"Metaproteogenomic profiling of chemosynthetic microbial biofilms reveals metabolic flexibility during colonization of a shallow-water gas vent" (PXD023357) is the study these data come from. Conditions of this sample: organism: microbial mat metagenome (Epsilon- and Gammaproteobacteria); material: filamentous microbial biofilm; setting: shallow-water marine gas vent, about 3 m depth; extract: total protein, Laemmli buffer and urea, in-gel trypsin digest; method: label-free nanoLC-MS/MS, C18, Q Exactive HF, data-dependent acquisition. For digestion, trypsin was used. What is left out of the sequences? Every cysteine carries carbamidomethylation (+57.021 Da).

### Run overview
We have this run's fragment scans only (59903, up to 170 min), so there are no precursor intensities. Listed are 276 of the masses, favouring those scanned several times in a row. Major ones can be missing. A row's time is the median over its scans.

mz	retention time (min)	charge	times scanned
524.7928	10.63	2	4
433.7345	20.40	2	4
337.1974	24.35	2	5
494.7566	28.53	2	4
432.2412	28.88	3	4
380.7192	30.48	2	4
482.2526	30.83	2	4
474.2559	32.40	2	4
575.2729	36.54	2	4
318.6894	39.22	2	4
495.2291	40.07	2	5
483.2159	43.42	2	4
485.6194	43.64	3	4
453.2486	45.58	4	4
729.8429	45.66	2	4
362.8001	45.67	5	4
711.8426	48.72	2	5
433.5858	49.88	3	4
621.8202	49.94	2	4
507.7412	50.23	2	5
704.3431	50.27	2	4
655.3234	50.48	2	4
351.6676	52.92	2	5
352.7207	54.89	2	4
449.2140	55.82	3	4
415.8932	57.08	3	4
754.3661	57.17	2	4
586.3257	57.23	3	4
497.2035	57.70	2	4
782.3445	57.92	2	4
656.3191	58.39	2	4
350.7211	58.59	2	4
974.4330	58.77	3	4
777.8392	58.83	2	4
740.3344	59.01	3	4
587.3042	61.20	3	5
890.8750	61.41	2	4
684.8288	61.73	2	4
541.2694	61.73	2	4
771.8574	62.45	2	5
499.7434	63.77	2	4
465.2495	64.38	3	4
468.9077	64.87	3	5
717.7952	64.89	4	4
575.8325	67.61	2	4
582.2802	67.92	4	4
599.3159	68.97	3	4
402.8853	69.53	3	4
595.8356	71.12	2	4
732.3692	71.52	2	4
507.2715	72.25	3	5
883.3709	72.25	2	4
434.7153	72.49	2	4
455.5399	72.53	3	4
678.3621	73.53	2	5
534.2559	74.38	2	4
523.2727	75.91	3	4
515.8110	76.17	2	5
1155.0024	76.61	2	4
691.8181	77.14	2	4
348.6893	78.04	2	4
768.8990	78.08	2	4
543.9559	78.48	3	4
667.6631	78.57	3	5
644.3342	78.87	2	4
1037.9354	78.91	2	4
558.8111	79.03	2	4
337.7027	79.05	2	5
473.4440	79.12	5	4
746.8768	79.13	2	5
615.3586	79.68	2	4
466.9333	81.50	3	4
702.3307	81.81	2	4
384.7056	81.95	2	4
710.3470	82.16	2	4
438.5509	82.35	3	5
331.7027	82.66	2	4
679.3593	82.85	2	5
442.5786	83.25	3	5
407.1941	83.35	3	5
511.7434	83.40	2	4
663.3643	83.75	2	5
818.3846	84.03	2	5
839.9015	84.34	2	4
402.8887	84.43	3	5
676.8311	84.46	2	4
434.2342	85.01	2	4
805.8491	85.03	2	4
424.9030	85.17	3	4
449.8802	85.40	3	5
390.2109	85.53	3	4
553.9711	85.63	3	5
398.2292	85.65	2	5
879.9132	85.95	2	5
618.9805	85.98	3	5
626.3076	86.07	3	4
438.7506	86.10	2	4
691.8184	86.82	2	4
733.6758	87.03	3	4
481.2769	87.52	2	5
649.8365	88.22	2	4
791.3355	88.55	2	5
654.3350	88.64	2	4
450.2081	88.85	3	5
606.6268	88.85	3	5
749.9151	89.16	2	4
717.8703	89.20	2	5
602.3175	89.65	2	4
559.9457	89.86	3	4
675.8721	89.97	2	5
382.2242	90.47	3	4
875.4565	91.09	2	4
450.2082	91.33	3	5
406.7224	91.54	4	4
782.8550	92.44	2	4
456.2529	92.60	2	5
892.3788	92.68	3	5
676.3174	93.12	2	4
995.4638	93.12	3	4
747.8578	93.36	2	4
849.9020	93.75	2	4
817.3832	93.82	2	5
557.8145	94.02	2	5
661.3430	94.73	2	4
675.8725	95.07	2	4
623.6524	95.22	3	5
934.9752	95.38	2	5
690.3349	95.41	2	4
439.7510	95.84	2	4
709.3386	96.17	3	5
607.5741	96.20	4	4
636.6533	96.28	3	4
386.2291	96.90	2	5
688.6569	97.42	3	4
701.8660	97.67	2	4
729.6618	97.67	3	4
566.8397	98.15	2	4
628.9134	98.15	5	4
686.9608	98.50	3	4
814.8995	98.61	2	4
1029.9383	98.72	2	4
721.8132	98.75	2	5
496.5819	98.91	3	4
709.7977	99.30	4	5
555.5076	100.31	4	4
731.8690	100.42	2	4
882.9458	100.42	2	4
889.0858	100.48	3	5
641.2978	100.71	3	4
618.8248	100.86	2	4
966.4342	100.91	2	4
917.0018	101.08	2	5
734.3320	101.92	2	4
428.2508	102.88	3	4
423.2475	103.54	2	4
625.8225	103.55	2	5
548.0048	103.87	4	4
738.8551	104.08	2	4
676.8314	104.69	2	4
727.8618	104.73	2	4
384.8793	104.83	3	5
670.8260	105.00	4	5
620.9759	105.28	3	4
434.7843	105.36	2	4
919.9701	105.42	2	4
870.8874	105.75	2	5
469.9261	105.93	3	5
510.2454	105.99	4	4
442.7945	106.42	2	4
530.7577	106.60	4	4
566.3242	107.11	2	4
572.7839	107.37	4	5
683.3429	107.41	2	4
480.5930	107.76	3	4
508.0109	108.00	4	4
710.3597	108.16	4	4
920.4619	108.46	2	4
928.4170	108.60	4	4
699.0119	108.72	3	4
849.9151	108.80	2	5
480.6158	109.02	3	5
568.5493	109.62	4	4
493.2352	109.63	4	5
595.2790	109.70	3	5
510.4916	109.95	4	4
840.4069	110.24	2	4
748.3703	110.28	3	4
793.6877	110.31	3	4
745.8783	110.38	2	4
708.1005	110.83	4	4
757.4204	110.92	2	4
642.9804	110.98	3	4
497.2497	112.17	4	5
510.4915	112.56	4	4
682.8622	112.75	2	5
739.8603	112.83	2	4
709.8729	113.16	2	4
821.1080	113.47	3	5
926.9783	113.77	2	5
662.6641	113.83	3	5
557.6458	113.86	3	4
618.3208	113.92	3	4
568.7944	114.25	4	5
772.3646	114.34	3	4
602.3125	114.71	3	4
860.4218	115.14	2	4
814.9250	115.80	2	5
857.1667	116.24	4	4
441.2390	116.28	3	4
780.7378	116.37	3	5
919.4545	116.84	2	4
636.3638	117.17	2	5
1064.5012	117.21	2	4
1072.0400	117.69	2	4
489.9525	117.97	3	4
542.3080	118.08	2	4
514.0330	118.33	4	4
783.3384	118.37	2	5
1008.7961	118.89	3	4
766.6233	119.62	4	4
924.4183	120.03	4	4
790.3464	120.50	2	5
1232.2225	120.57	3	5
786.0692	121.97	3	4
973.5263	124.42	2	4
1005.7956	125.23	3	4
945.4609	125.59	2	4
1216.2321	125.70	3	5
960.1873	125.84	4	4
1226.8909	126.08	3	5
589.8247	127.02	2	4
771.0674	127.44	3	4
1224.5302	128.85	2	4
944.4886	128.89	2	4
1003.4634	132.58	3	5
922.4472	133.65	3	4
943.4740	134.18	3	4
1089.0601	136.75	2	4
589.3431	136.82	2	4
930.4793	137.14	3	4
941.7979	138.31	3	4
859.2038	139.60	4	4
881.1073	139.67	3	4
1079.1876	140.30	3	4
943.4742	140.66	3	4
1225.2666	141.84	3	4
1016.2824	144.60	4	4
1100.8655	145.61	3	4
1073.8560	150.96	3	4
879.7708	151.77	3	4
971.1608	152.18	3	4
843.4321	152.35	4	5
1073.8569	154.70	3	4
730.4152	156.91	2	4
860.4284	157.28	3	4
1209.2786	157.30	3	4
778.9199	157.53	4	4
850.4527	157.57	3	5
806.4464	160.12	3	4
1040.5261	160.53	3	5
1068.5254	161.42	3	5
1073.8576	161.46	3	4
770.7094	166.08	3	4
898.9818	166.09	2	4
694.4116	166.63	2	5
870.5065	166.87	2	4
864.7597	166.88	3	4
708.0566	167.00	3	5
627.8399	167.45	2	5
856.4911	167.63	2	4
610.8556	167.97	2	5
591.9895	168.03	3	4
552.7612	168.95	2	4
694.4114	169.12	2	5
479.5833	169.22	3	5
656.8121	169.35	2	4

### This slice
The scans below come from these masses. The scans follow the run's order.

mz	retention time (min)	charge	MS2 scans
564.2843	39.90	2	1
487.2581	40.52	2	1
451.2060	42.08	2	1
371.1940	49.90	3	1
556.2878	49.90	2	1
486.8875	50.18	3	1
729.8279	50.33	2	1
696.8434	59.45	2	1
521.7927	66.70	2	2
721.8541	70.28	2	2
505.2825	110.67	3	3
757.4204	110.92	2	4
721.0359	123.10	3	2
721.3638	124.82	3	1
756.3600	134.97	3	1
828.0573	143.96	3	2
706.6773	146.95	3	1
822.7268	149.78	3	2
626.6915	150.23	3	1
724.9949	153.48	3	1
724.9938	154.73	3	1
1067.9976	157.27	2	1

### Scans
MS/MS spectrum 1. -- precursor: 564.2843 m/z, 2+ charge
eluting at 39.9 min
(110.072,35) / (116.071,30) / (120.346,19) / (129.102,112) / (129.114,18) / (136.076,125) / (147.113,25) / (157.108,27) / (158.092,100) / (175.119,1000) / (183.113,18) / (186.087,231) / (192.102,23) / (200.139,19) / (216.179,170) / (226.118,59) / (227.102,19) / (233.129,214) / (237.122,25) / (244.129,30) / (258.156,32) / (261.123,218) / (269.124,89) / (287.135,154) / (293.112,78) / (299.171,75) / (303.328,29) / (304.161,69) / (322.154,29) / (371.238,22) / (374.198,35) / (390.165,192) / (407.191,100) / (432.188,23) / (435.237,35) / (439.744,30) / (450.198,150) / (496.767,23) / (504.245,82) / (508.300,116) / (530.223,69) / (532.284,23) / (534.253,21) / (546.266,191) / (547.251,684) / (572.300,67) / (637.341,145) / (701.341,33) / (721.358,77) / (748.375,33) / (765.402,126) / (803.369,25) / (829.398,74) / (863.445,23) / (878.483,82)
What each peak is: 175.119 -> y1, 322.154 -> y2, 435.237 -> y3, 572.300 -> y4, 701.341 -> y5, 829.398 -> y6, 186.087 -> b2, 299.171 -> b3, 157.108 -> y1-H2O, 258.156 -> y2-CH4SO, 371.238 -> y3-CH4SO, 508.300 -> y4-CH4SO, 637.341 -> y5-CH4SO, 765.402 -> y6-CH4SO, 878.483 -> y7-CH4SO, 158.092 -> a2, 532.284 -> precursor-CH4SO^2, 110.072 -> imm(H), 129.114 -> imm(R)
Peptide call: ANLQEHLM[+15.9949]R, 0.99

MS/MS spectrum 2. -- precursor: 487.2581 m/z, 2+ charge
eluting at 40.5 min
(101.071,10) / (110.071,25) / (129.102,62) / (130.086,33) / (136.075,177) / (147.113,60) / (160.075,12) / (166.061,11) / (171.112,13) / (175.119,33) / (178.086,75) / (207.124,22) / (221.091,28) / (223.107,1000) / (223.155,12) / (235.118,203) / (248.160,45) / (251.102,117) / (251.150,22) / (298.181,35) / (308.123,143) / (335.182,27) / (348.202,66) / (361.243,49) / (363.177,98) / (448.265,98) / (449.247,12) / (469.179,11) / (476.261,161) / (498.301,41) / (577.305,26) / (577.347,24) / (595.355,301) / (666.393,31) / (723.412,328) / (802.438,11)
What each peak is: 147.113 -> y1, 248.160 -> y2, 361.243 -> y3, 498.301 -> y4, 595.355 -> y5, 298.181 -> y5^2, 666.393 -> y6, 723.412 -> y7, 251.102 -> b2, 308.123 -> b3, 129.102 -> y1-H2O, 130.086 -> y1-NH3, 577.347 -> y5-H2O, 223.107 -> a2, 207.124 -> PH-CO internal, 221.091 -> YG internal, 223.155 -> HI-CO internal, 235.118 -> PH internal, 251.150 -> HI internal, 348.202 -> PHI internal, 363.177 -> GAPH internal, 449.247 -> PHIT internal, 110.071 -> imm(H), 136.075 -> imm(Y)
Peptide call: SYGAPHITK, 0.99

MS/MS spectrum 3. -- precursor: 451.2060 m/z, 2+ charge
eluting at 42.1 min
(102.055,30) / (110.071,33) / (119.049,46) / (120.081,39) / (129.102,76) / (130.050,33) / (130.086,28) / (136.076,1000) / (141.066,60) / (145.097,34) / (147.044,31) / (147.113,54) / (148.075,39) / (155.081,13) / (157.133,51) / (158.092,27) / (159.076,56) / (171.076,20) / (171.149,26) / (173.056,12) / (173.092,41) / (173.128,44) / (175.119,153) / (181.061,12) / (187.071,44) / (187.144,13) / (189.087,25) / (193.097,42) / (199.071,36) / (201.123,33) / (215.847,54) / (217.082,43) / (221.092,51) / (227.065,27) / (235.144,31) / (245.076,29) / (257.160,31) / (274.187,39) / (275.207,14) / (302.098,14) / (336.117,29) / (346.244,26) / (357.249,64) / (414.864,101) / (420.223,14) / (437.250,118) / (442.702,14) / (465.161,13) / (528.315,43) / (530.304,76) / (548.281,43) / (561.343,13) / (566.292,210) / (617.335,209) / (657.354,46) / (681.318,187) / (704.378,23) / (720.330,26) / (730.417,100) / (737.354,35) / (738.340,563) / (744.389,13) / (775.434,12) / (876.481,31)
What each peak is: 175.119 -> y1, 274.187 -> y2, 437.250 -> y3, 566.292 -> y4, 681.318 -> y5, 738.340 -> y6, 221.092 -> b2, 336.117 -> b3, 465.161 -> b4, 158.092 -> y1-NH3, 257.160 -> y2-NH3, 420.223 -> y3-NH3, 548.281 -> y4-H2O, 720.330 -> y6-H2O, 193.097 -> a2, 173.056 -> GD internal, 217.082 -> DE-CO internal, 227.065 -> DE-H2O internal, 245.076 -> DE internal, 302.098 -> GDE internal, 102.055 -> imm(E), 136.076 -> imm(Y)
Peptide call: YGDEYVR, 0.99

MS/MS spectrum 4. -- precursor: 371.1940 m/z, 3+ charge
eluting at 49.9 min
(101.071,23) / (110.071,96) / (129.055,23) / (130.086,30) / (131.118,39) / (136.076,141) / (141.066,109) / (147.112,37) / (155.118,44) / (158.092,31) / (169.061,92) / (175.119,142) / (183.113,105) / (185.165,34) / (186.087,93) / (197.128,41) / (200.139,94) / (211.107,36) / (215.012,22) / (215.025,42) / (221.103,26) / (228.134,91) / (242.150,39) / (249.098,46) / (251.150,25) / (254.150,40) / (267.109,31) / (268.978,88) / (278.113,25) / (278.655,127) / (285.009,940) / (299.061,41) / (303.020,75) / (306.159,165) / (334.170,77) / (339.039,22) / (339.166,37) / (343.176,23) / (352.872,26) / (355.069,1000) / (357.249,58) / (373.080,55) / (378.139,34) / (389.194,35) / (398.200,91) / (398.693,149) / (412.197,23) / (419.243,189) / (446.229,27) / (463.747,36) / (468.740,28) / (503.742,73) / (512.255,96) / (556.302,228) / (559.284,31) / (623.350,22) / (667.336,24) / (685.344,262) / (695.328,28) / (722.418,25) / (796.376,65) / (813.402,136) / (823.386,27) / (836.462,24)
Relative to scan 1, this peptide measures about 15.99 Da lighter. The peaks in common include that scan's b2 and y1. Shifted by that mass: scan 1's y2 to 306.159, y3 to 419.243, y4 to 556.302, y5 to 685.344, y6 to 813.402.
What each peak is: 175.119 -> y1, 306.159 -> y2, 419.243 -> y3, 556.302 -> y4, 278.655 -> y4^2, 685.344 -> y5, 343.176 -> y5^2, 813.402 -> y6, 463.747 -> y7^2, 186.087 -> b2, 667.336 -> y5-H2O, 334.170 -> y5-H2O^2, 796.376 -> y6-NH3, 398.200 -> y6-H2O^2, 398.693 -> y6-NH3^2, 512.255 -> y8-NH3^2, 169.061 -> b2-NH3, 158.092 -> a2, 101.071 -> imm(Q), 110.071 -> imm(H)
Peptide call: ANLQEHLMR, 0.99

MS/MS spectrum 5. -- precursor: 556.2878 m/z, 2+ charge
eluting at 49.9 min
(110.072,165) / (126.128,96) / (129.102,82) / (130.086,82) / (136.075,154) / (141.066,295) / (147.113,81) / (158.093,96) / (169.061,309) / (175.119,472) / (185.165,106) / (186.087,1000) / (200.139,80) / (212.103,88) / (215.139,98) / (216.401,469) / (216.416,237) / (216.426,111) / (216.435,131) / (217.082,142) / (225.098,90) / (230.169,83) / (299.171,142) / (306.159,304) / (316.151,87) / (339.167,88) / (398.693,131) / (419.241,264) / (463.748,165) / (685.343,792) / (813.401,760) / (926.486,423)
Same neutral mass as scan 4, in a different charge state and at about the same time. Recurring here: scan 4's b2, y1, y2, y3, y5, y6 and y7^2.
What each peak is: 175.119 -> y1, 306.159 -> y2, 419.241 -> y3, 685.343 -> y5, 813.401 -> y6, 926.486 -> y7, 463.748 -> y7^2, 186.087 -> b2, 299.171 -> b3, 398.693 -> y6-NH3^2, 169.061 -> b2-NH3, 158.093 -> a2, 110.072 -> imm(H)
Peptide call: ANLQEHLMR, 0.99

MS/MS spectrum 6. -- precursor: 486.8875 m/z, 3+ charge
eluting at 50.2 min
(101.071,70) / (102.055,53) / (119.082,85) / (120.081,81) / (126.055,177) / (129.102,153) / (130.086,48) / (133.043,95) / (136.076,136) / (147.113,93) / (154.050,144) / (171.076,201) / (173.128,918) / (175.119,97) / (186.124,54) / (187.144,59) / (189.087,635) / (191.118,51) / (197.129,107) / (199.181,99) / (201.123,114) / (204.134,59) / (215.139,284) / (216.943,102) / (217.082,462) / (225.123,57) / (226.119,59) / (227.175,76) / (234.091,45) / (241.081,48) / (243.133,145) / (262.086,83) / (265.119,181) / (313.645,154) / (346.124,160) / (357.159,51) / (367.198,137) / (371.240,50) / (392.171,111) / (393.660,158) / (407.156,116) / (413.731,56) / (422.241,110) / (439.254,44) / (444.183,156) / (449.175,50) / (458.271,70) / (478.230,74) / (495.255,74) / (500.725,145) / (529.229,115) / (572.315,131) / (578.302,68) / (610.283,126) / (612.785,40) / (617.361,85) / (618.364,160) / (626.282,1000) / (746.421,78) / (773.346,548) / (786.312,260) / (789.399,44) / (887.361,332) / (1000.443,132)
What each peak is: 175.119 -> y1, 392.171 -> y3, 529.229 -> y4, 265.119 -> y4^2, 626.282 -> y5, 313.645 -> y5^2, 786.312 -> y6, 393.660 -> y6^2, 887.361 -> y7, 444.183 -> y7^2, 1000.443 -> y8, 500.725 -> y8^2, 217.082 -> b2, 346.124 -> b3, 612.785 -> y10-H2O^2, 189.087 -> a2, 187.144 -> LT-CO internal, 197.129 -> LT-H2O internal, 199.181 -> LL-CO internal, 215.139 -> LT internal, 225.123 -> EL-H2O internal, 227.175 -> LL internal, 234.091 -> TC-CO internal, 243.133 -> EL internal, 262.086 -> TC internal, 102.055 -> imm(E), 133.043 -> imm(C(cam))
Peptide call: SEELLTCPHCGR, 0.99

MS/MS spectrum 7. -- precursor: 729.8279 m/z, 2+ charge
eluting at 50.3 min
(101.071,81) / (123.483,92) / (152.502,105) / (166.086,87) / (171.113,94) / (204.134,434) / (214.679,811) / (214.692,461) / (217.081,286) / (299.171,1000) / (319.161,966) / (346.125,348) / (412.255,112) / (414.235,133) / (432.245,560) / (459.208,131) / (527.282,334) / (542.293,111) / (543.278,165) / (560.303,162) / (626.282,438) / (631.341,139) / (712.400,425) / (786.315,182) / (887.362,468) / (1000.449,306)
The same neutral mass as scan 6, at another charge and at about the same time. The peaks in common include scan 6's b2, b3, y5, y6, y7 and y8.
What each peak is: 626.282 -> y5, 786.315 -> y6, 887.362 -> y7, 1000.449 -> y8, 217.081 -> b2, 346.125 -> b3, 459.208 -> b4
Peptide call: SEELLTCPHCGR, 0.99

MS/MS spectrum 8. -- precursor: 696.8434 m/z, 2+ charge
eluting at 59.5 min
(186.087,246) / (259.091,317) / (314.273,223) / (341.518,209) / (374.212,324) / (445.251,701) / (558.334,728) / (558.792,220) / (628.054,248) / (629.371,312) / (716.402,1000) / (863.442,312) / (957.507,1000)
What each peak is: 374.212 -> y4, 445.251 -> y5, 558.334 -> y6, 629.371 -> y7, 716.402 -> y8, 863.442 -> y9, 259.091 -> b2, 957.507 -> y11-CH4SO, 558.792 -> y12-H2O^2
Peptide call: EELGTM[+15.9949]SAIAGAAR, 0.99

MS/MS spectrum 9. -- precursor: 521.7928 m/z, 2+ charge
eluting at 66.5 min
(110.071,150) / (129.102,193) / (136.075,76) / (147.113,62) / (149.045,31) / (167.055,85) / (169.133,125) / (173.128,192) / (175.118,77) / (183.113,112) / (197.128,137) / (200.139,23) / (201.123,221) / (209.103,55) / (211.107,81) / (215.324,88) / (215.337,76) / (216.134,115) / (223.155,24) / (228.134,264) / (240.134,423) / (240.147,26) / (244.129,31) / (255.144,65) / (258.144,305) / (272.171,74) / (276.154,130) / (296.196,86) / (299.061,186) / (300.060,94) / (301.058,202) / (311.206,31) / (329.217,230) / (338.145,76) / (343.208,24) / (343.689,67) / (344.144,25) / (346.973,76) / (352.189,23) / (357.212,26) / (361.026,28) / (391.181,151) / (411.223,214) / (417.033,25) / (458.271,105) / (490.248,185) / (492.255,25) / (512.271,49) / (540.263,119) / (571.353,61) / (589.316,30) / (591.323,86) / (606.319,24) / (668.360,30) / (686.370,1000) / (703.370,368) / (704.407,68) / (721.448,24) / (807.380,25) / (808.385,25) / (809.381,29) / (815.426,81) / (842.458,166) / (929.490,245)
What each peak is: 147.113 -> y1, 276.154 -> y2, 391.181 -> y3, 490.248 -> y4, 589.316 -> y5, 686.370 -> y6, 343.689 -> y6^2, 842.458 -> y8, 929.490 -> y9, 201.123 -> b2, 258.144 -> b3, 357.212 -> b4, 129.102 -> y1-H2O, 668.360 -> y6-H2O, 183.113 -> b2-H2O, 240.134 -> b3-H2O, 173.128 -> a2, 329.217 -> a4, 169.133 -> VP-CO internal, 197.128 -> VP internal, 244.129 -> SGV internal, 296.196 -> VPV internal, 344.144 -> VDE internal, 411.223 -> PVVD internal, 540.263 -> PVVDE internal
Peptide call: ISGVPVVDEK, 0.99

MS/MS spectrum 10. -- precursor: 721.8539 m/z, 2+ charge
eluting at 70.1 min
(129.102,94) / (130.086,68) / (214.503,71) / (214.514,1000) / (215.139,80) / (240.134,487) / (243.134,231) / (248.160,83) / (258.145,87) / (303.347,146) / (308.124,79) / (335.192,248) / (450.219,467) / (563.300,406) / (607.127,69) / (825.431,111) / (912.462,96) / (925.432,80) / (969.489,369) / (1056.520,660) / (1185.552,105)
What each peak is: 248.160 -> y2, 335.192 -> y3, 450.219 -> y4, 563.300 -> y5, 825.431 -> y7, 912.462 -> y8, 969.489 -> y9, 1056.520 -> y10, 1185.552 -> y11, 258.145 -> b3, 129.102 -> y1-H2O, 130.086 -> y1-NH3, 240.134 -> b3-H2O, 215.139 -> LE-CO internal, 243.134 -> LE internal, 308.124 -> GSY internal
Peptide call: GSLESGSYVLN[+0.9840]STK, 0.99

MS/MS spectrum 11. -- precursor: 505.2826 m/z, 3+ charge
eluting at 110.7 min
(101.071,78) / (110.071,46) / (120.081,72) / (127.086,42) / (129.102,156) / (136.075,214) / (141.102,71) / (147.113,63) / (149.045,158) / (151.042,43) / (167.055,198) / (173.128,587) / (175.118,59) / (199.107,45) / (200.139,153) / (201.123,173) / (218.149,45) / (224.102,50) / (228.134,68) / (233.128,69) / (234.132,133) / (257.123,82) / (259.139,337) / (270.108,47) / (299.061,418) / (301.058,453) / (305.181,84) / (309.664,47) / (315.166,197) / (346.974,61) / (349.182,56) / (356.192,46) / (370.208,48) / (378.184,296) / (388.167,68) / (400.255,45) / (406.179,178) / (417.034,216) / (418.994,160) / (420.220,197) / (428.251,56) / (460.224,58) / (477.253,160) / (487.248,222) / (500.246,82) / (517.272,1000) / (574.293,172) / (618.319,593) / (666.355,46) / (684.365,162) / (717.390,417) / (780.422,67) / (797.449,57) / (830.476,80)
What each peak is: 175.118 -> y1, 349.182 -> y3, 420.220 -> y4, 517.272 -> y5, 259.139 -> y5^2, 618.319 -> y6, 309.664 -> y6^2, 717.390 -> y7, 830.476 -> y8, 201.123 -> b2, 315.166 -> b3, 428.251 -> b4, 684.365 -> b6, 797.449 -> b7, 500.246 -> y5-NH3, 666.355 -> b6-H2O, 780.422 -> b7-NH3, 173.128 -> a2, 400.255 -> a4, 199.107 -> TP internal, 200.139 -> NI-CO internal, 228.134 -> NI internal, 257.123 -> QQ internal, 356.192 -> NIQ internal, 370.208 -> IQQ internal, 101.071 -> imm(Q)
Peptide call: TVNIQQLVTPASSR, 0.99

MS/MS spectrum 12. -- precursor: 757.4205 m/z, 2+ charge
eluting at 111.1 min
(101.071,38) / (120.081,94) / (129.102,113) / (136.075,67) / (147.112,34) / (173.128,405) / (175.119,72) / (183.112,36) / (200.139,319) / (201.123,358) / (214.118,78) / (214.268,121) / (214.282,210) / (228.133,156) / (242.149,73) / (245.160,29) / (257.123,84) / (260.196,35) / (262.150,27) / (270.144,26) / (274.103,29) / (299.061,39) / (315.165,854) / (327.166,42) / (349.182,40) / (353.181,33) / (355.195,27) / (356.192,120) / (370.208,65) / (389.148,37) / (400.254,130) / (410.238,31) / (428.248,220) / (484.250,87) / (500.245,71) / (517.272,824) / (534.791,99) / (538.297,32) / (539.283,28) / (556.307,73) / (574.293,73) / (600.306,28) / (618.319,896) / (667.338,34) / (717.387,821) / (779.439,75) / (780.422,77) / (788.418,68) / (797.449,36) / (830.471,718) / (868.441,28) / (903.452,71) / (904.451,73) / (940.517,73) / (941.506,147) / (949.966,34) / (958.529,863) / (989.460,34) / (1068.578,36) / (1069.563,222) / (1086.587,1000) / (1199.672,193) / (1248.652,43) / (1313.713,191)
The same neutral mass as scan 11, in a different charge state and at about the same time. Recurring here: scan 11's b4, b7, y1, y3, y5, y6, y7 and y8.
What each peak is: 175.119 -> y1, 262.150 -> y2, 349.182 -> y3, 517.272 -> y5, 618.319 -> y6, 717.387 -> y7, 830.471 -> y8, 958.529 -> y9, 1086.587 -> y10, 1199.672 -> y11, 1313.713 -> y12, 201.123 -> b2, 315.165 -> b3, 428.248 -> b4, 556.307 -> b5, 797.449 -> b7, 500.245 -> y5-NH3, 600.306 -> y6-H2O, 940.517 -> y9-H2O, 941.506 -> y9-NH3, 1068.578 -> y10-H2O, 1069.563 -> y10-NH3, 534.791 -> y10-H2O^2, 183.112 -> b2-H2O, 410.238 -> b4-H2O, 538.297 -> b5-H2O, 539.283 -> b5-NH3, 667.338 -> b6-NH3, 779.439 -> b7-H2O, 780.422 -> b7-NH3, 173.128 -> a2, 400.254 -> a4, 200.139 -> NI-CO internal, 214.118 -> VN internal, 228.133 -> NI internal, 242.149 -> IQ internal, 257.123 -> QQ internal, 270.144 -> TPA internal, 356.192 -> NIQ internal, 370.208 -> IQQ internal, 484.250 -> NIQQ internal, 101.071 -> imm(Q)
Peptide call: TVNIQQLVTPASSR, 0.99

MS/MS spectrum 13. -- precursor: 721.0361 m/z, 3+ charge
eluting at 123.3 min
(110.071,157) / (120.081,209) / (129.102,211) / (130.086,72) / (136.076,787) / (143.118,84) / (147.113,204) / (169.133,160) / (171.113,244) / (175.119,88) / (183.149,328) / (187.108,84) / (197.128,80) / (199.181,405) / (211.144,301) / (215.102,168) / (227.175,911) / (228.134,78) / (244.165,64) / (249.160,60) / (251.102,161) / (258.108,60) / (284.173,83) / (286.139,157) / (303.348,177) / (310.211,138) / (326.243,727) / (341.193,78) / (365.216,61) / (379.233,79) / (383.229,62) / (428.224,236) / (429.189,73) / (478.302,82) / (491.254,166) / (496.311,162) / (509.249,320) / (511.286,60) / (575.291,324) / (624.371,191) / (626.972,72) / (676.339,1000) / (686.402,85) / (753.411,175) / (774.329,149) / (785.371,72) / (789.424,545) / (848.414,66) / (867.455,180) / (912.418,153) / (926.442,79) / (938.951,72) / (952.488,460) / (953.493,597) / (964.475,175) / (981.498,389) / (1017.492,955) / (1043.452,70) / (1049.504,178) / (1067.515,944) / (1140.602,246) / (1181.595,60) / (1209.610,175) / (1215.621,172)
What each peak is: 147.113 -> y1, 284.173 -> y2, 341.193 -> y3, 428.224 -> y4, 575.291 -> y5, 676.339 -> y6, 789.424 -> y7, 952.488 -> y8, 1067.515 -> y9, 926.442 -> y16^2, 211.144 -> b2, 310.211 -> b3, 496.311 -> b5, 624.371 -> b6, 753.411 -> b7, 867.455 -> b8, 981.498 -> b9, 1209.610 -> b11, 129.102 -> y1-H2O, 130.086 -> y1-NH3, 1049.504 -> y9-H2O, 379.233 -> b4-H2O, 478.302 -> b5-H2O, 964.475 -> b9-NH3, 183.149 -> a2, 169.133 -> PV-CO internal, 187.108 -> VS internal, 197.128 -> PV internal, 228.134 -> VQ internal, 258.108 -> QE internal, 383.229 -> PVSV internal, 429.189 -> FSGH internal, 511.286 -> PVSVQ internal, 110.071 -> imm(H), 120.081 -> imm(F), 136.076 -> imm(Y)
Peptide call: LPVSVQENNIDYLTFSGHK, 0.85; alternatively PLVSVQENNIDYLTFSGHK, 0.15

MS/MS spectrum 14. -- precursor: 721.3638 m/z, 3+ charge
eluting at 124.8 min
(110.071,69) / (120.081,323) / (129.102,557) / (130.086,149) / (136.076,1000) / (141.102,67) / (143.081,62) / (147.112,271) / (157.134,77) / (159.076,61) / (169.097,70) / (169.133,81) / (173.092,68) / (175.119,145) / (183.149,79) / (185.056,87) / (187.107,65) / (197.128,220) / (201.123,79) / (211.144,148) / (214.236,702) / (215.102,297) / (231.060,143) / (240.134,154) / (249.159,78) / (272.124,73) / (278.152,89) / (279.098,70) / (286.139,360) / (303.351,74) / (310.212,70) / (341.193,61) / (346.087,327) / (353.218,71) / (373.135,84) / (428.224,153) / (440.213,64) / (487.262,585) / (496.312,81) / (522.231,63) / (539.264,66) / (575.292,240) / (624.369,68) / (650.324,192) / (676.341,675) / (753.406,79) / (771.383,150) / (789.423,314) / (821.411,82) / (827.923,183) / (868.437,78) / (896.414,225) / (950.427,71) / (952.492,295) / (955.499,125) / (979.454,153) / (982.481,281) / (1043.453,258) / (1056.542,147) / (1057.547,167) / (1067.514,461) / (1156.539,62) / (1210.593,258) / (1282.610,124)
Against scan 13, the neutral mass is about 0.98 Da heavier. The peaks in common include scan 13's y1, y3, y4, y5, y6, y7, y8 and y9. Shifted by that mass: scan 13's b8 to 868.437, b9 to 982.481, b11 to 1210.593.
What each peak is: 147.112 -> y1, 341.193 -> y3, 428.224 -> y4, 575.292 -> y5, 676.341 -> y6, 789.423 -> y7, 952.492 -> y8, 1067.514 -> y9, 211.144 -> b2, 310.212 -> b3, 496.312 -> b5, 624.369 -> b6, 753.406 -> b7, 868.437 -> b8, 982.481 -> b9, 1210.593 -> b11, 129.102 -> y1-H2O, 130.086 -> y1-NH3, 183.149 -> a2, 169.097 -> VS-H2O internal, 169.133 -> PV-CO internal, 187.107 -> VS internal, 197.128 -> PV internal, 279.098 -> DY internal, 373.135 -> QEN[+0.9840] internal, 110.071 -> imm(H), 120.081 -> imm(F), 136.076 -> imm(Y)
Peptide call: LPVSVQEN[+0.9840]NIDYLTFSGHK, 0.80; alternatively LPVSVQENN[+0.9840]IDYLTFSGHK, 0.20

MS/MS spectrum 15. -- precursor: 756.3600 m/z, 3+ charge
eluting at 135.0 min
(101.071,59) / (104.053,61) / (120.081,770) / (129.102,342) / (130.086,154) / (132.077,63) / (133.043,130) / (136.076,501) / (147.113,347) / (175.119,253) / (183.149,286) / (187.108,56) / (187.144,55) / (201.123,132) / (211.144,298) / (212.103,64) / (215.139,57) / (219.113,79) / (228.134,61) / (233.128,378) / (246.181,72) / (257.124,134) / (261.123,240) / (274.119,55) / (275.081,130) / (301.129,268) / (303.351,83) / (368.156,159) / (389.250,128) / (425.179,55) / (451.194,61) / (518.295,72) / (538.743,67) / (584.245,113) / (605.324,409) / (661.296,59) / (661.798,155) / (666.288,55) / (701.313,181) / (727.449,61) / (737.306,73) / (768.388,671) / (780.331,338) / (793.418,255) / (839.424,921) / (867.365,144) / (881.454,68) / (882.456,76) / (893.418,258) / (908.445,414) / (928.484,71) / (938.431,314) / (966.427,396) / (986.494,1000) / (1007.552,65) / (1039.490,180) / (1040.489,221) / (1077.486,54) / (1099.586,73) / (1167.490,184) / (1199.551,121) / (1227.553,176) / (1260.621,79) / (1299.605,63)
What each peak is: 175.119 -> y1, 389.250 -> y3, 518.295 -> y4, 605.324 -> y5, 768.388 -> y6, 839.424 -> y7, 986.494 -> y8, 1099.586 -> y9, 301.129 -> b2, 666.288 -> b5, 780.331 -> b6, 893.418 -> b7, 1167.490 -> b9, 584.245 -> b9^2, 187.144 -> TL-CO internal, 215.139 -> TL internal, 219.113 -> FA internal, 228.134 -> NI internal, 274.119 -> CL internal, 275.081 -> NC internal, 120.081 -> imm(F), 133.043 -> imm(C(cam)), 136.076 -> imm(Y)
Peptide call: YHTTYNINCLFAYSETLR selected as M+1, 0.99

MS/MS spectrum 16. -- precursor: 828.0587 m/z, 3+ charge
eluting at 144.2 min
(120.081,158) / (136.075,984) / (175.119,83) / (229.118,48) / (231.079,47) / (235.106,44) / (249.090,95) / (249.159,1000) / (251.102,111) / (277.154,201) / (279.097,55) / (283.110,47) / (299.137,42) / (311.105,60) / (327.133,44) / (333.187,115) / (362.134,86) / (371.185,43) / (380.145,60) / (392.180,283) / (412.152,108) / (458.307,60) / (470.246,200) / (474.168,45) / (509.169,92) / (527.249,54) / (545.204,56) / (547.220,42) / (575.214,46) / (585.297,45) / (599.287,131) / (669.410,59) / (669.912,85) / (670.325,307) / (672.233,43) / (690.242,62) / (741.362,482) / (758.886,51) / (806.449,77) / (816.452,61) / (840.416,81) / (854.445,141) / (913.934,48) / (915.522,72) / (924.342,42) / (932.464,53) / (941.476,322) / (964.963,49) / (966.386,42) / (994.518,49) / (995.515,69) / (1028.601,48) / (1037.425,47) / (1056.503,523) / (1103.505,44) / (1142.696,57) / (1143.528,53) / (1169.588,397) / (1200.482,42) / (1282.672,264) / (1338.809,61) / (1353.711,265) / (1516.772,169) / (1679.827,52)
What each peak is: 175.119 -> y1, 333.187 -> y3, 470.246 -> y4, 599.287 -> y5, 670.325 -> y6, 741.362 -> y7, 371.185 -> y7^2, 854.445 -> y8, 941.476 -> y9, 1056.503 -> y10, 1169.588 -> y11, 585.297 -> y11^2, 1282.672 -> y12, 1353.711 -> y13, 1516.772 -> y14, 758.886 -> y14^2, 1679.827 -> y15, 840.416 -> y15^2, 913.934 -> y16^2, 1103.505 -> y19^2, 277.154 -> b2, 392.180 -> b3, 966.386 -> b7, 1200.482 -> b9, 249.159 -> a2, 229.118 -> ID internal, 231.079 -> TM[+15.9949]-H2O internal, 235.106 -> YA internal, 249.090 -> TM[+15.9949] internal, 251.102 -> DY-CO internal, 279.097 -> DY internal, 283.110 -> M[+15.9949]Y-CO internal, 299.137 -> YY-CO internal, 311.105 -> M[+15.9949]Y internal, 327.133 -> YY internal, 362.134 -> DYT-H2O internal, 380.145 -> DYT internal, 412.152 -> YTM[+15.9949] internal, 474.168 -> M[+15.9949]YY internal, 545.204 -> M[+15.9949]YYA internal, 575.214 -> YTM[+15.9949]Y internal, 136.075 -> imm(Y)
Peptide call: YIDYTM[+15.9949]YYALLDSLAAEHSAR, 0.99

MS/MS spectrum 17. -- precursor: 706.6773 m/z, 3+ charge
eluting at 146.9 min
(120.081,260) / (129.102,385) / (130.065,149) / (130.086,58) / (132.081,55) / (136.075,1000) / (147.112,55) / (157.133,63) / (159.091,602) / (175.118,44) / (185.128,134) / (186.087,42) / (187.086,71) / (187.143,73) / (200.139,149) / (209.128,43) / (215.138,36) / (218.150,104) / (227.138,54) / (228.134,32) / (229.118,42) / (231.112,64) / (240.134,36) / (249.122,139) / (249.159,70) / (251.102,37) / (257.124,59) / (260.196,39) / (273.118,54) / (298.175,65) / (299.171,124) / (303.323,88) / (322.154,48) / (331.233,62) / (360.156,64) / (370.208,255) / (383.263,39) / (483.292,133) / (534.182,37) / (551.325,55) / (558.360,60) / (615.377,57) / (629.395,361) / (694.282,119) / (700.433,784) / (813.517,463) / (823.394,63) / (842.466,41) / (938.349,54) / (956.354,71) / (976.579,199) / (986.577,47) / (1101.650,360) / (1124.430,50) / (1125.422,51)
What each peak is: 147.112 -> y1, 218.150 -> y2, 331.233 -> y3, 558.360 -> y5, 629.395 -> y6, 700.433 -> y7, 813.517 -> y8, 976.579 -> y9, 956.354 -> b8, 129.102 -> y1-H2O, 130.086 -> y1-NH3, 200.139 -> y2-H2O, 360.156 -> b3-H2O, 694.282 -> b6-H2O, 938.349 -> b8-H2O, 1124.430 -> b9-H2O, 1125.422 -> b9-NH3, 249.122 -> a2, 157.133 -> IA-CO internal, 185.128 -> IA internal, 186.087 -> AN internal, 228.134 -> NL internal, 257.124 -> AAN internal, 273.118 -> TGN internal, 299.171 -> ANL internal, 370.208 -> IAAN internal, 120.081 -> imm(F), 136.075 -> imm(Y), 159.091 -> imm(W)
Peptide call: EFTGNYDEWYIAANLIAK, 0.99

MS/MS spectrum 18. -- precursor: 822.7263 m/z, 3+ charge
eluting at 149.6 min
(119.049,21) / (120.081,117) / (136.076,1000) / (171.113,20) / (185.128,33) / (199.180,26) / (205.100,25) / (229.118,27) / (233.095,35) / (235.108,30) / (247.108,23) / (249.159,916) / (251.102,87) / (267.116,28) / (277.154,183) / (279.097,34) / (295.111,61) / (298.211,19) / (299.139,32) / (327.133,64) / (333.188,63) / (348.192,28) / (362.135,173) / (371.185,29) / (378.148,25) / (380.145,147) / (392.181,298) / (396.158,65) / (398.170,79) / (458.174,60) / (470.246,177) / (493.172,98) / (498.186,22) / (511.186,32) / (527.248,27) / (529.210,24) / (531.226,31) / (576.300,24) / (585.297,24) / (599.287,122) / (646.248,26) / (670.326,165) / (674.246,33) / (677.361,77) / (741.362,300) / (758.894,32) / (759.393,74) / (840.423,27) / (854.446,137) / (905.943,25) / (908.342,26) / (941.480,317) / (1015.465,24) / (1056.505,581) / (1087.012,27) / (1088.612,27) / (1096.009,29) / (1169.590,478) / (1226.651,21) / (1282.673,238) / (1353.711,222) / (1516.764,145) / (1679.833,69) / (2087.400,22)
Compared with scan 16, the neutral mass is about 16.00 Da lighter. Shared peaks include scan 16's y11, y11^2, y12, y13, y14, y14^2, y15 and y15^2. Moved by the same mass, divided by the ion's charge: that scan's y16^2 to 905.943.
What each peak is: 333.188 -> y3, 470.246 -> y4, 599.287 -> y5, 670.326 -> y6, 741.362 -> y7, 371.185 -> y7^2, 854.446 -> y8, 941.480 -> y9, 1056.505 -> y10, 1169.590 -> y11, 585.297 -> y11^2, 1282.673 -> y12, 1353.711 -> y13, 677.361 -> y13^2, 1516.764 -> y14, 758.894 -> y14^2, 1679.833 -> y15, 840.423 -> y15^2, 905.943 -> y16^2, 277.154 -> b2, 392.181 -> b3, 249.159 -> a2, 185.128 -> AL internal, 205.100 -> TM-CO internal, 229.118 -> ID internal, 233.095 -> TM internal, 235.108 -> YA internal, 251.102 -> DY-CO internal, 267.116 -> MY-CO internal, 279.097 -> DY internal, 295.111 -> MY internal, 298.211 -> ALL internal, 299.139 -> YY-CO internal, 327.133 -> YY internal, 348.192 -> YAL internal, 362.135 -> DYT-H2O internal, 378.148 -> YTM-H2O internal, 380.145 -> DYT internal, 396.158 -> YTM internal, 398.170 -> YYA internal, 458.174 -> MYY internal, 511.186 -> DYTM internal, 529.210 -> MYYA internal, 136.076 -> imm(Y)
Peptide call: YIDYTMYYALLDSLAAEHSAR, 0.99

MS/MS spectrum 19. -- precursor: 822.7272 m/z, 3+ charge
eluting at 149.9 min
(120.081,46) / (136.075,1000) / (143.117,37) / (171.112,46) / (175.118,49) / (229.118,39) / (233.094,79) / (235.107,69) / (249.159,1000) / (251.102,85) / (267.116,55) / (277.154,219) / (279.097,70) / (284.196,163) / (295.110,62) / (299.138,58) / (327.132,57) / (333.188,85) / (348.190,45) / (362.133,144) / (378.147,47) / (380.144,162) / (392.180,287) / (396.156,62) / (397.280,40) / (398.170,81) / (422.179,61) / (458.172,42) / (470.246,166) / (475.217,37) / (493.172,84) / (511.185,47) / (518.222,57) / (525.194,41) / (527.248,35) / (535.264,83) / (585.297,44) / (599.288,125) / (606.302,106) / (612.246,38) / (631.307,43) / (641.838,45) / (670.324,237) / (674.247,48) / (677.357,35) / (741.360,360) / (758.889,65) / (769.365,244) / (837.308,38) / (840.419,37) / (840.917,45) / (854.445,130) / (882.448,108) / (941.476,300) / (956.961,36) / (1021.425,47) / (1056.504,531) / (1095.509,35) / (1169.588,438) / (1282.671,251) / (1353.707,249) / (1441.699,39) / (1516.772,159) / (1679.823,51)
The same precursor as scan 18 and at about the same time. The peaks in common include that scan's y11^2, y12, y13, y13^2, y14, y14^2, y15 and y15^2.
What each peak is: 175.118 -> y1, 333.188 -> y3, 470.246 -> y4, 599.288 -> y5, 670.324 -> y6, 741.360 -> y7, 854.445 -> y8, 941.476 -> y9, 1056.504 -> y10, 1169.588 -> y11, 585.297 -> y11^2, 1282.671 -> y12, 641.838 -> y12^2, 1353.707 -> y13, 677.357 -> y13^2, 1516.772 -> y14, 758.889 -> y14^2, 1679.823 -> y15, 840.419 -> y15^2, 1095.509 -> y19^2, 277.154 -> b2, 392.180 -> b3, 249.159 -> a2, 229.118 -> ID internal, 233.094 -> TM internal, 235.107 -> YA internal, 251.102 -> DY-CO internal, 267.116 -> MY-CO internal, 279.097 -> DY internal, 295.110 -> MY internal, 299.138 -> YY-CO internal, 327.132 -> YY internal, 348.190 -> YAL internal, 362.133 -> DYT-H2O internal, 378.147 -> YTM-H2O internal, 380.144 -> DYT internal, 396.156 -> YTM internal, 398.170 -> YYA internal, 458.172 -> MYY internal, 511.185 -> DYTM internal, 136.075 -> imm(Y), 840.917 -> y15^2 M+1
Peptide call: YIDYTMYYALLDSLAAEHSAR, 0.99

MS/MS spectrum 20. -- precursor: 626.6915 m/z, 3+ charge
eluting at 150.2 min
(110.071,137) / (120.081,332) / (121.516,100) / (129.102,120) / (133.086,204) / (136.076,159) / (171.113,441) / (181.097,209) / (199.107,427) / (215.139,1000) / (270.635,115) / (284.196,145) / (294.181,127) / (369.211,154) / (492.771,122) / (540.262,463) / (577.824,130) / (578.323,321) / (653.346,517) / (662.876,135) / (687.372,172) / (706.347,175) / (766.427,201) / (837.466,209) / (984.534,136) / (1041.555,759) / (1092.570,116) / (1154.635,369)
What each peak is: 540.262 -> y4, 270.635 -> y4^2, 653.346 -> y5, 766.427 -> y6, 837.466 -> y7, 984.534 -> y8, 492.771 -> y8^2, 1041.555 -> y9, 1154.635 -> y10, 577.824 -> y10^2, 171.113 -> LG internal, 181.097 -> PT-H2O internal, 199.107 -> PT internal, 215.139 -> TI internal, 284.196 -> ILG internal, 110.071 -> imm(H), 120.081 -> imm(F)
Peptide call: DIPTIAILGFALLHNNR, 0.90

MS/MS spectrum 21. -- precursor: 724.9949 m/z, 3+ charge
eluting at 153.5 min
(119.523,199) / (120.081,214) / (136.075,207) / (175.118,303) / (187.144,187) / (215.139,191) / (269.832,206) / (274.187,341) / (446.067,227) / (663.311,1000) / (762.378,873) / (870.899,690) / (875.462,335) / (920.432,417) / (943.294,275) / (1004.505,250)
What each peak is: 175.118 -> y1, 274.187 -> y2, 663.311 -> y5, 762.378 -> y6, 875.462 -> y7, 1004.505 -> y8, 870.899 -> y14^2, 920.432 -> y15^2, 943.294 -> b8
Peptide call: ADM[+15.9949]VDDEELLELVEMEVR with a sodium ion in place of a proton (+21.982 Da) (unlocalised), 0.90

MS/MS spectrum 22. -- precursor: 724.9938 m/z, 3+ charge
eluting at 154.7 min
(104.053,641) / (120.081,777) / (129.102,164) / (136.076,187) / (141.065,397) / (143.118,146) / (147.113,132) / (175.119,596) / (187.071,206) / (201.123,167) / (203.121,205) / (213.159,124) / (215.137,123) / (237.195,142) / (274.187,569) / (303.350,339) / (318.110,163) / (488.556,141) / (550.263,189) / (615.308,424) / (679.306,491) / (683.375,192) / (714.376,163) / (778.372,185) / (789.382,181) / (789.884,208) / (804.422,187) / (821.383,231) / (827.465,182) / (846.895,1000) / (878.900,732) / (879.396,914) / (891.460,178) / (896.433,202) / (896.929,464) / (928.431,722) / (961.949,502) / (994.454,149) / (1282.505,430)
What each peak is: 175.119 -> y1, 274.187 -> y2, 550.263 -> y4, 679.306 -> y5, 778.372 -> y6, 891.460 -> y7, 821.383 -> y13^2, 878.900 -> y14^2, 928.431 -> y15^2, 187.071 -> b2, 318.110 -> b3, 1282.505 -> b11, 615.308 -> y5-CH4SO, 714.376 -> y6-CH4SO, 827.465 -> y7-CH4SO, 789.382 -> y13-CH4SO^2, 846.895 -> y14-CH4SO^2, 896.433 -> y15-CH4SO^2, 213.159 -> LV internal, 104.053 -> imm(M), 789.884 -> y13-CH4SO^2 M+1, 879.396 -> y14^2 M+1
Peptide call: ADMVDDEELLELVEM[+15.9949]EVR with a sodium ion in place of a proton (+21.982 Da) (unlocalised), 0.90

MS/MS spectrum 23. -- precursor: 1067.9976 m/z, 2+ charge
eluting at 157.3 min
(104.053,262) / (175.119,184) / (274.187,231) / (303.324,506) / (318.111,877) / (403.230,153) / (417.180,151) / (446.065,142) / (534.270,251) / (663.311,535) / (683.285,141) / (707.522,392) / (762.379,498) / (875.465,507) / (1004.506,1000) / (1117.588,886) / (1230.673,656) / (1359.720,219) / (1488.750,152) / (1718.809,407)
Against scan 22, this peptide measures about 37.98 Da lighter. Recurring here: scan 22's b3, y1 and y2.
What each peak is: 175.119 -> y1, 274.187 -> y2, 403.230 -> y3, 534.270 -> y4, 663.311 -> y5, 762.379 -> y6, 875.465 -> y7, 1004.506 -> y8, 1117.588 -> y9, 1230.673 -> y10, 1359.720 -> y11, 1488.750 -> y12, 1718.809 -> y14, 318.111 -> b3, 417.180 -> b4, 104.053 -> imm(M)
Peptide call: ADMVDDEELLELVEMEVR, 0.99

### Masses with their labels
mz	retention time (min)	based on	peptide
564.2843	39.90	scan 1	ANLQEHLM[+15.9949]R
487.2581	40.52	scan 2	SYGAPHITK
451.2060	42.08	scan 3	YGDEYVR
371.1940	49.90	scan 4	ANLQEHLMR
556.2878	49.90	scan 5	ANLQEHLMR
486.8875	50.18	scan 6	SEELLTCPHCGR
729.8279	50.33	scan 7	SEELLTCPHCGR
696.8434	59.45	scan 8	EELGTM[+15.9949]SAIAGAAR
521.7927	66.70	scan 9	ISGVPVVDEK
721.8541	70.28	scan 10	GSLESGSYVLN[+0.9840]STK
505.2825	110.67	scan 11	TVNIQQLVTPASSR
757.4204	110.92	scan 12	TVNIQQLVTPASSR
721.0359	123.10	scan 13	LPVSVQENNIDYLTFSGHK
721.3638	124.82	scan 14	LPVSVQEN[+0.9840]NIDYLTFSGHK (site uncertain)
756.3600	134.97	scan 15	YHTTYNINCLFAYSETLR selected as M+1
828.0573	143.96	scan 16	YIDYTM[+15.9949]YYALLDSLAAEHSAR
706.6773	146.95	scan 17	EFTGNYDEWYIAANLIAK
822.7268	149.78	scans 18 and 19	YIDYTMYYALLDSLAAEHSAR
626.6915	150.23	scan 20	DIPTIAILGFALLHNNR
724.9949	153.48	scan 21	ADM[+15.9949]VDDEELLELVEMEVR with a sodium ion in place of a proton (+21.982 Da); the site is not settled
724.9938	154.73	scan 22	ADMVDDEELLELVEM[+15.9949]EVR, carrying a sodium ion in place of a proton (+21.982 Da) at an undetermined site
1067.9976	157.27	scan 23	ADMVDDEELLELVEMEVR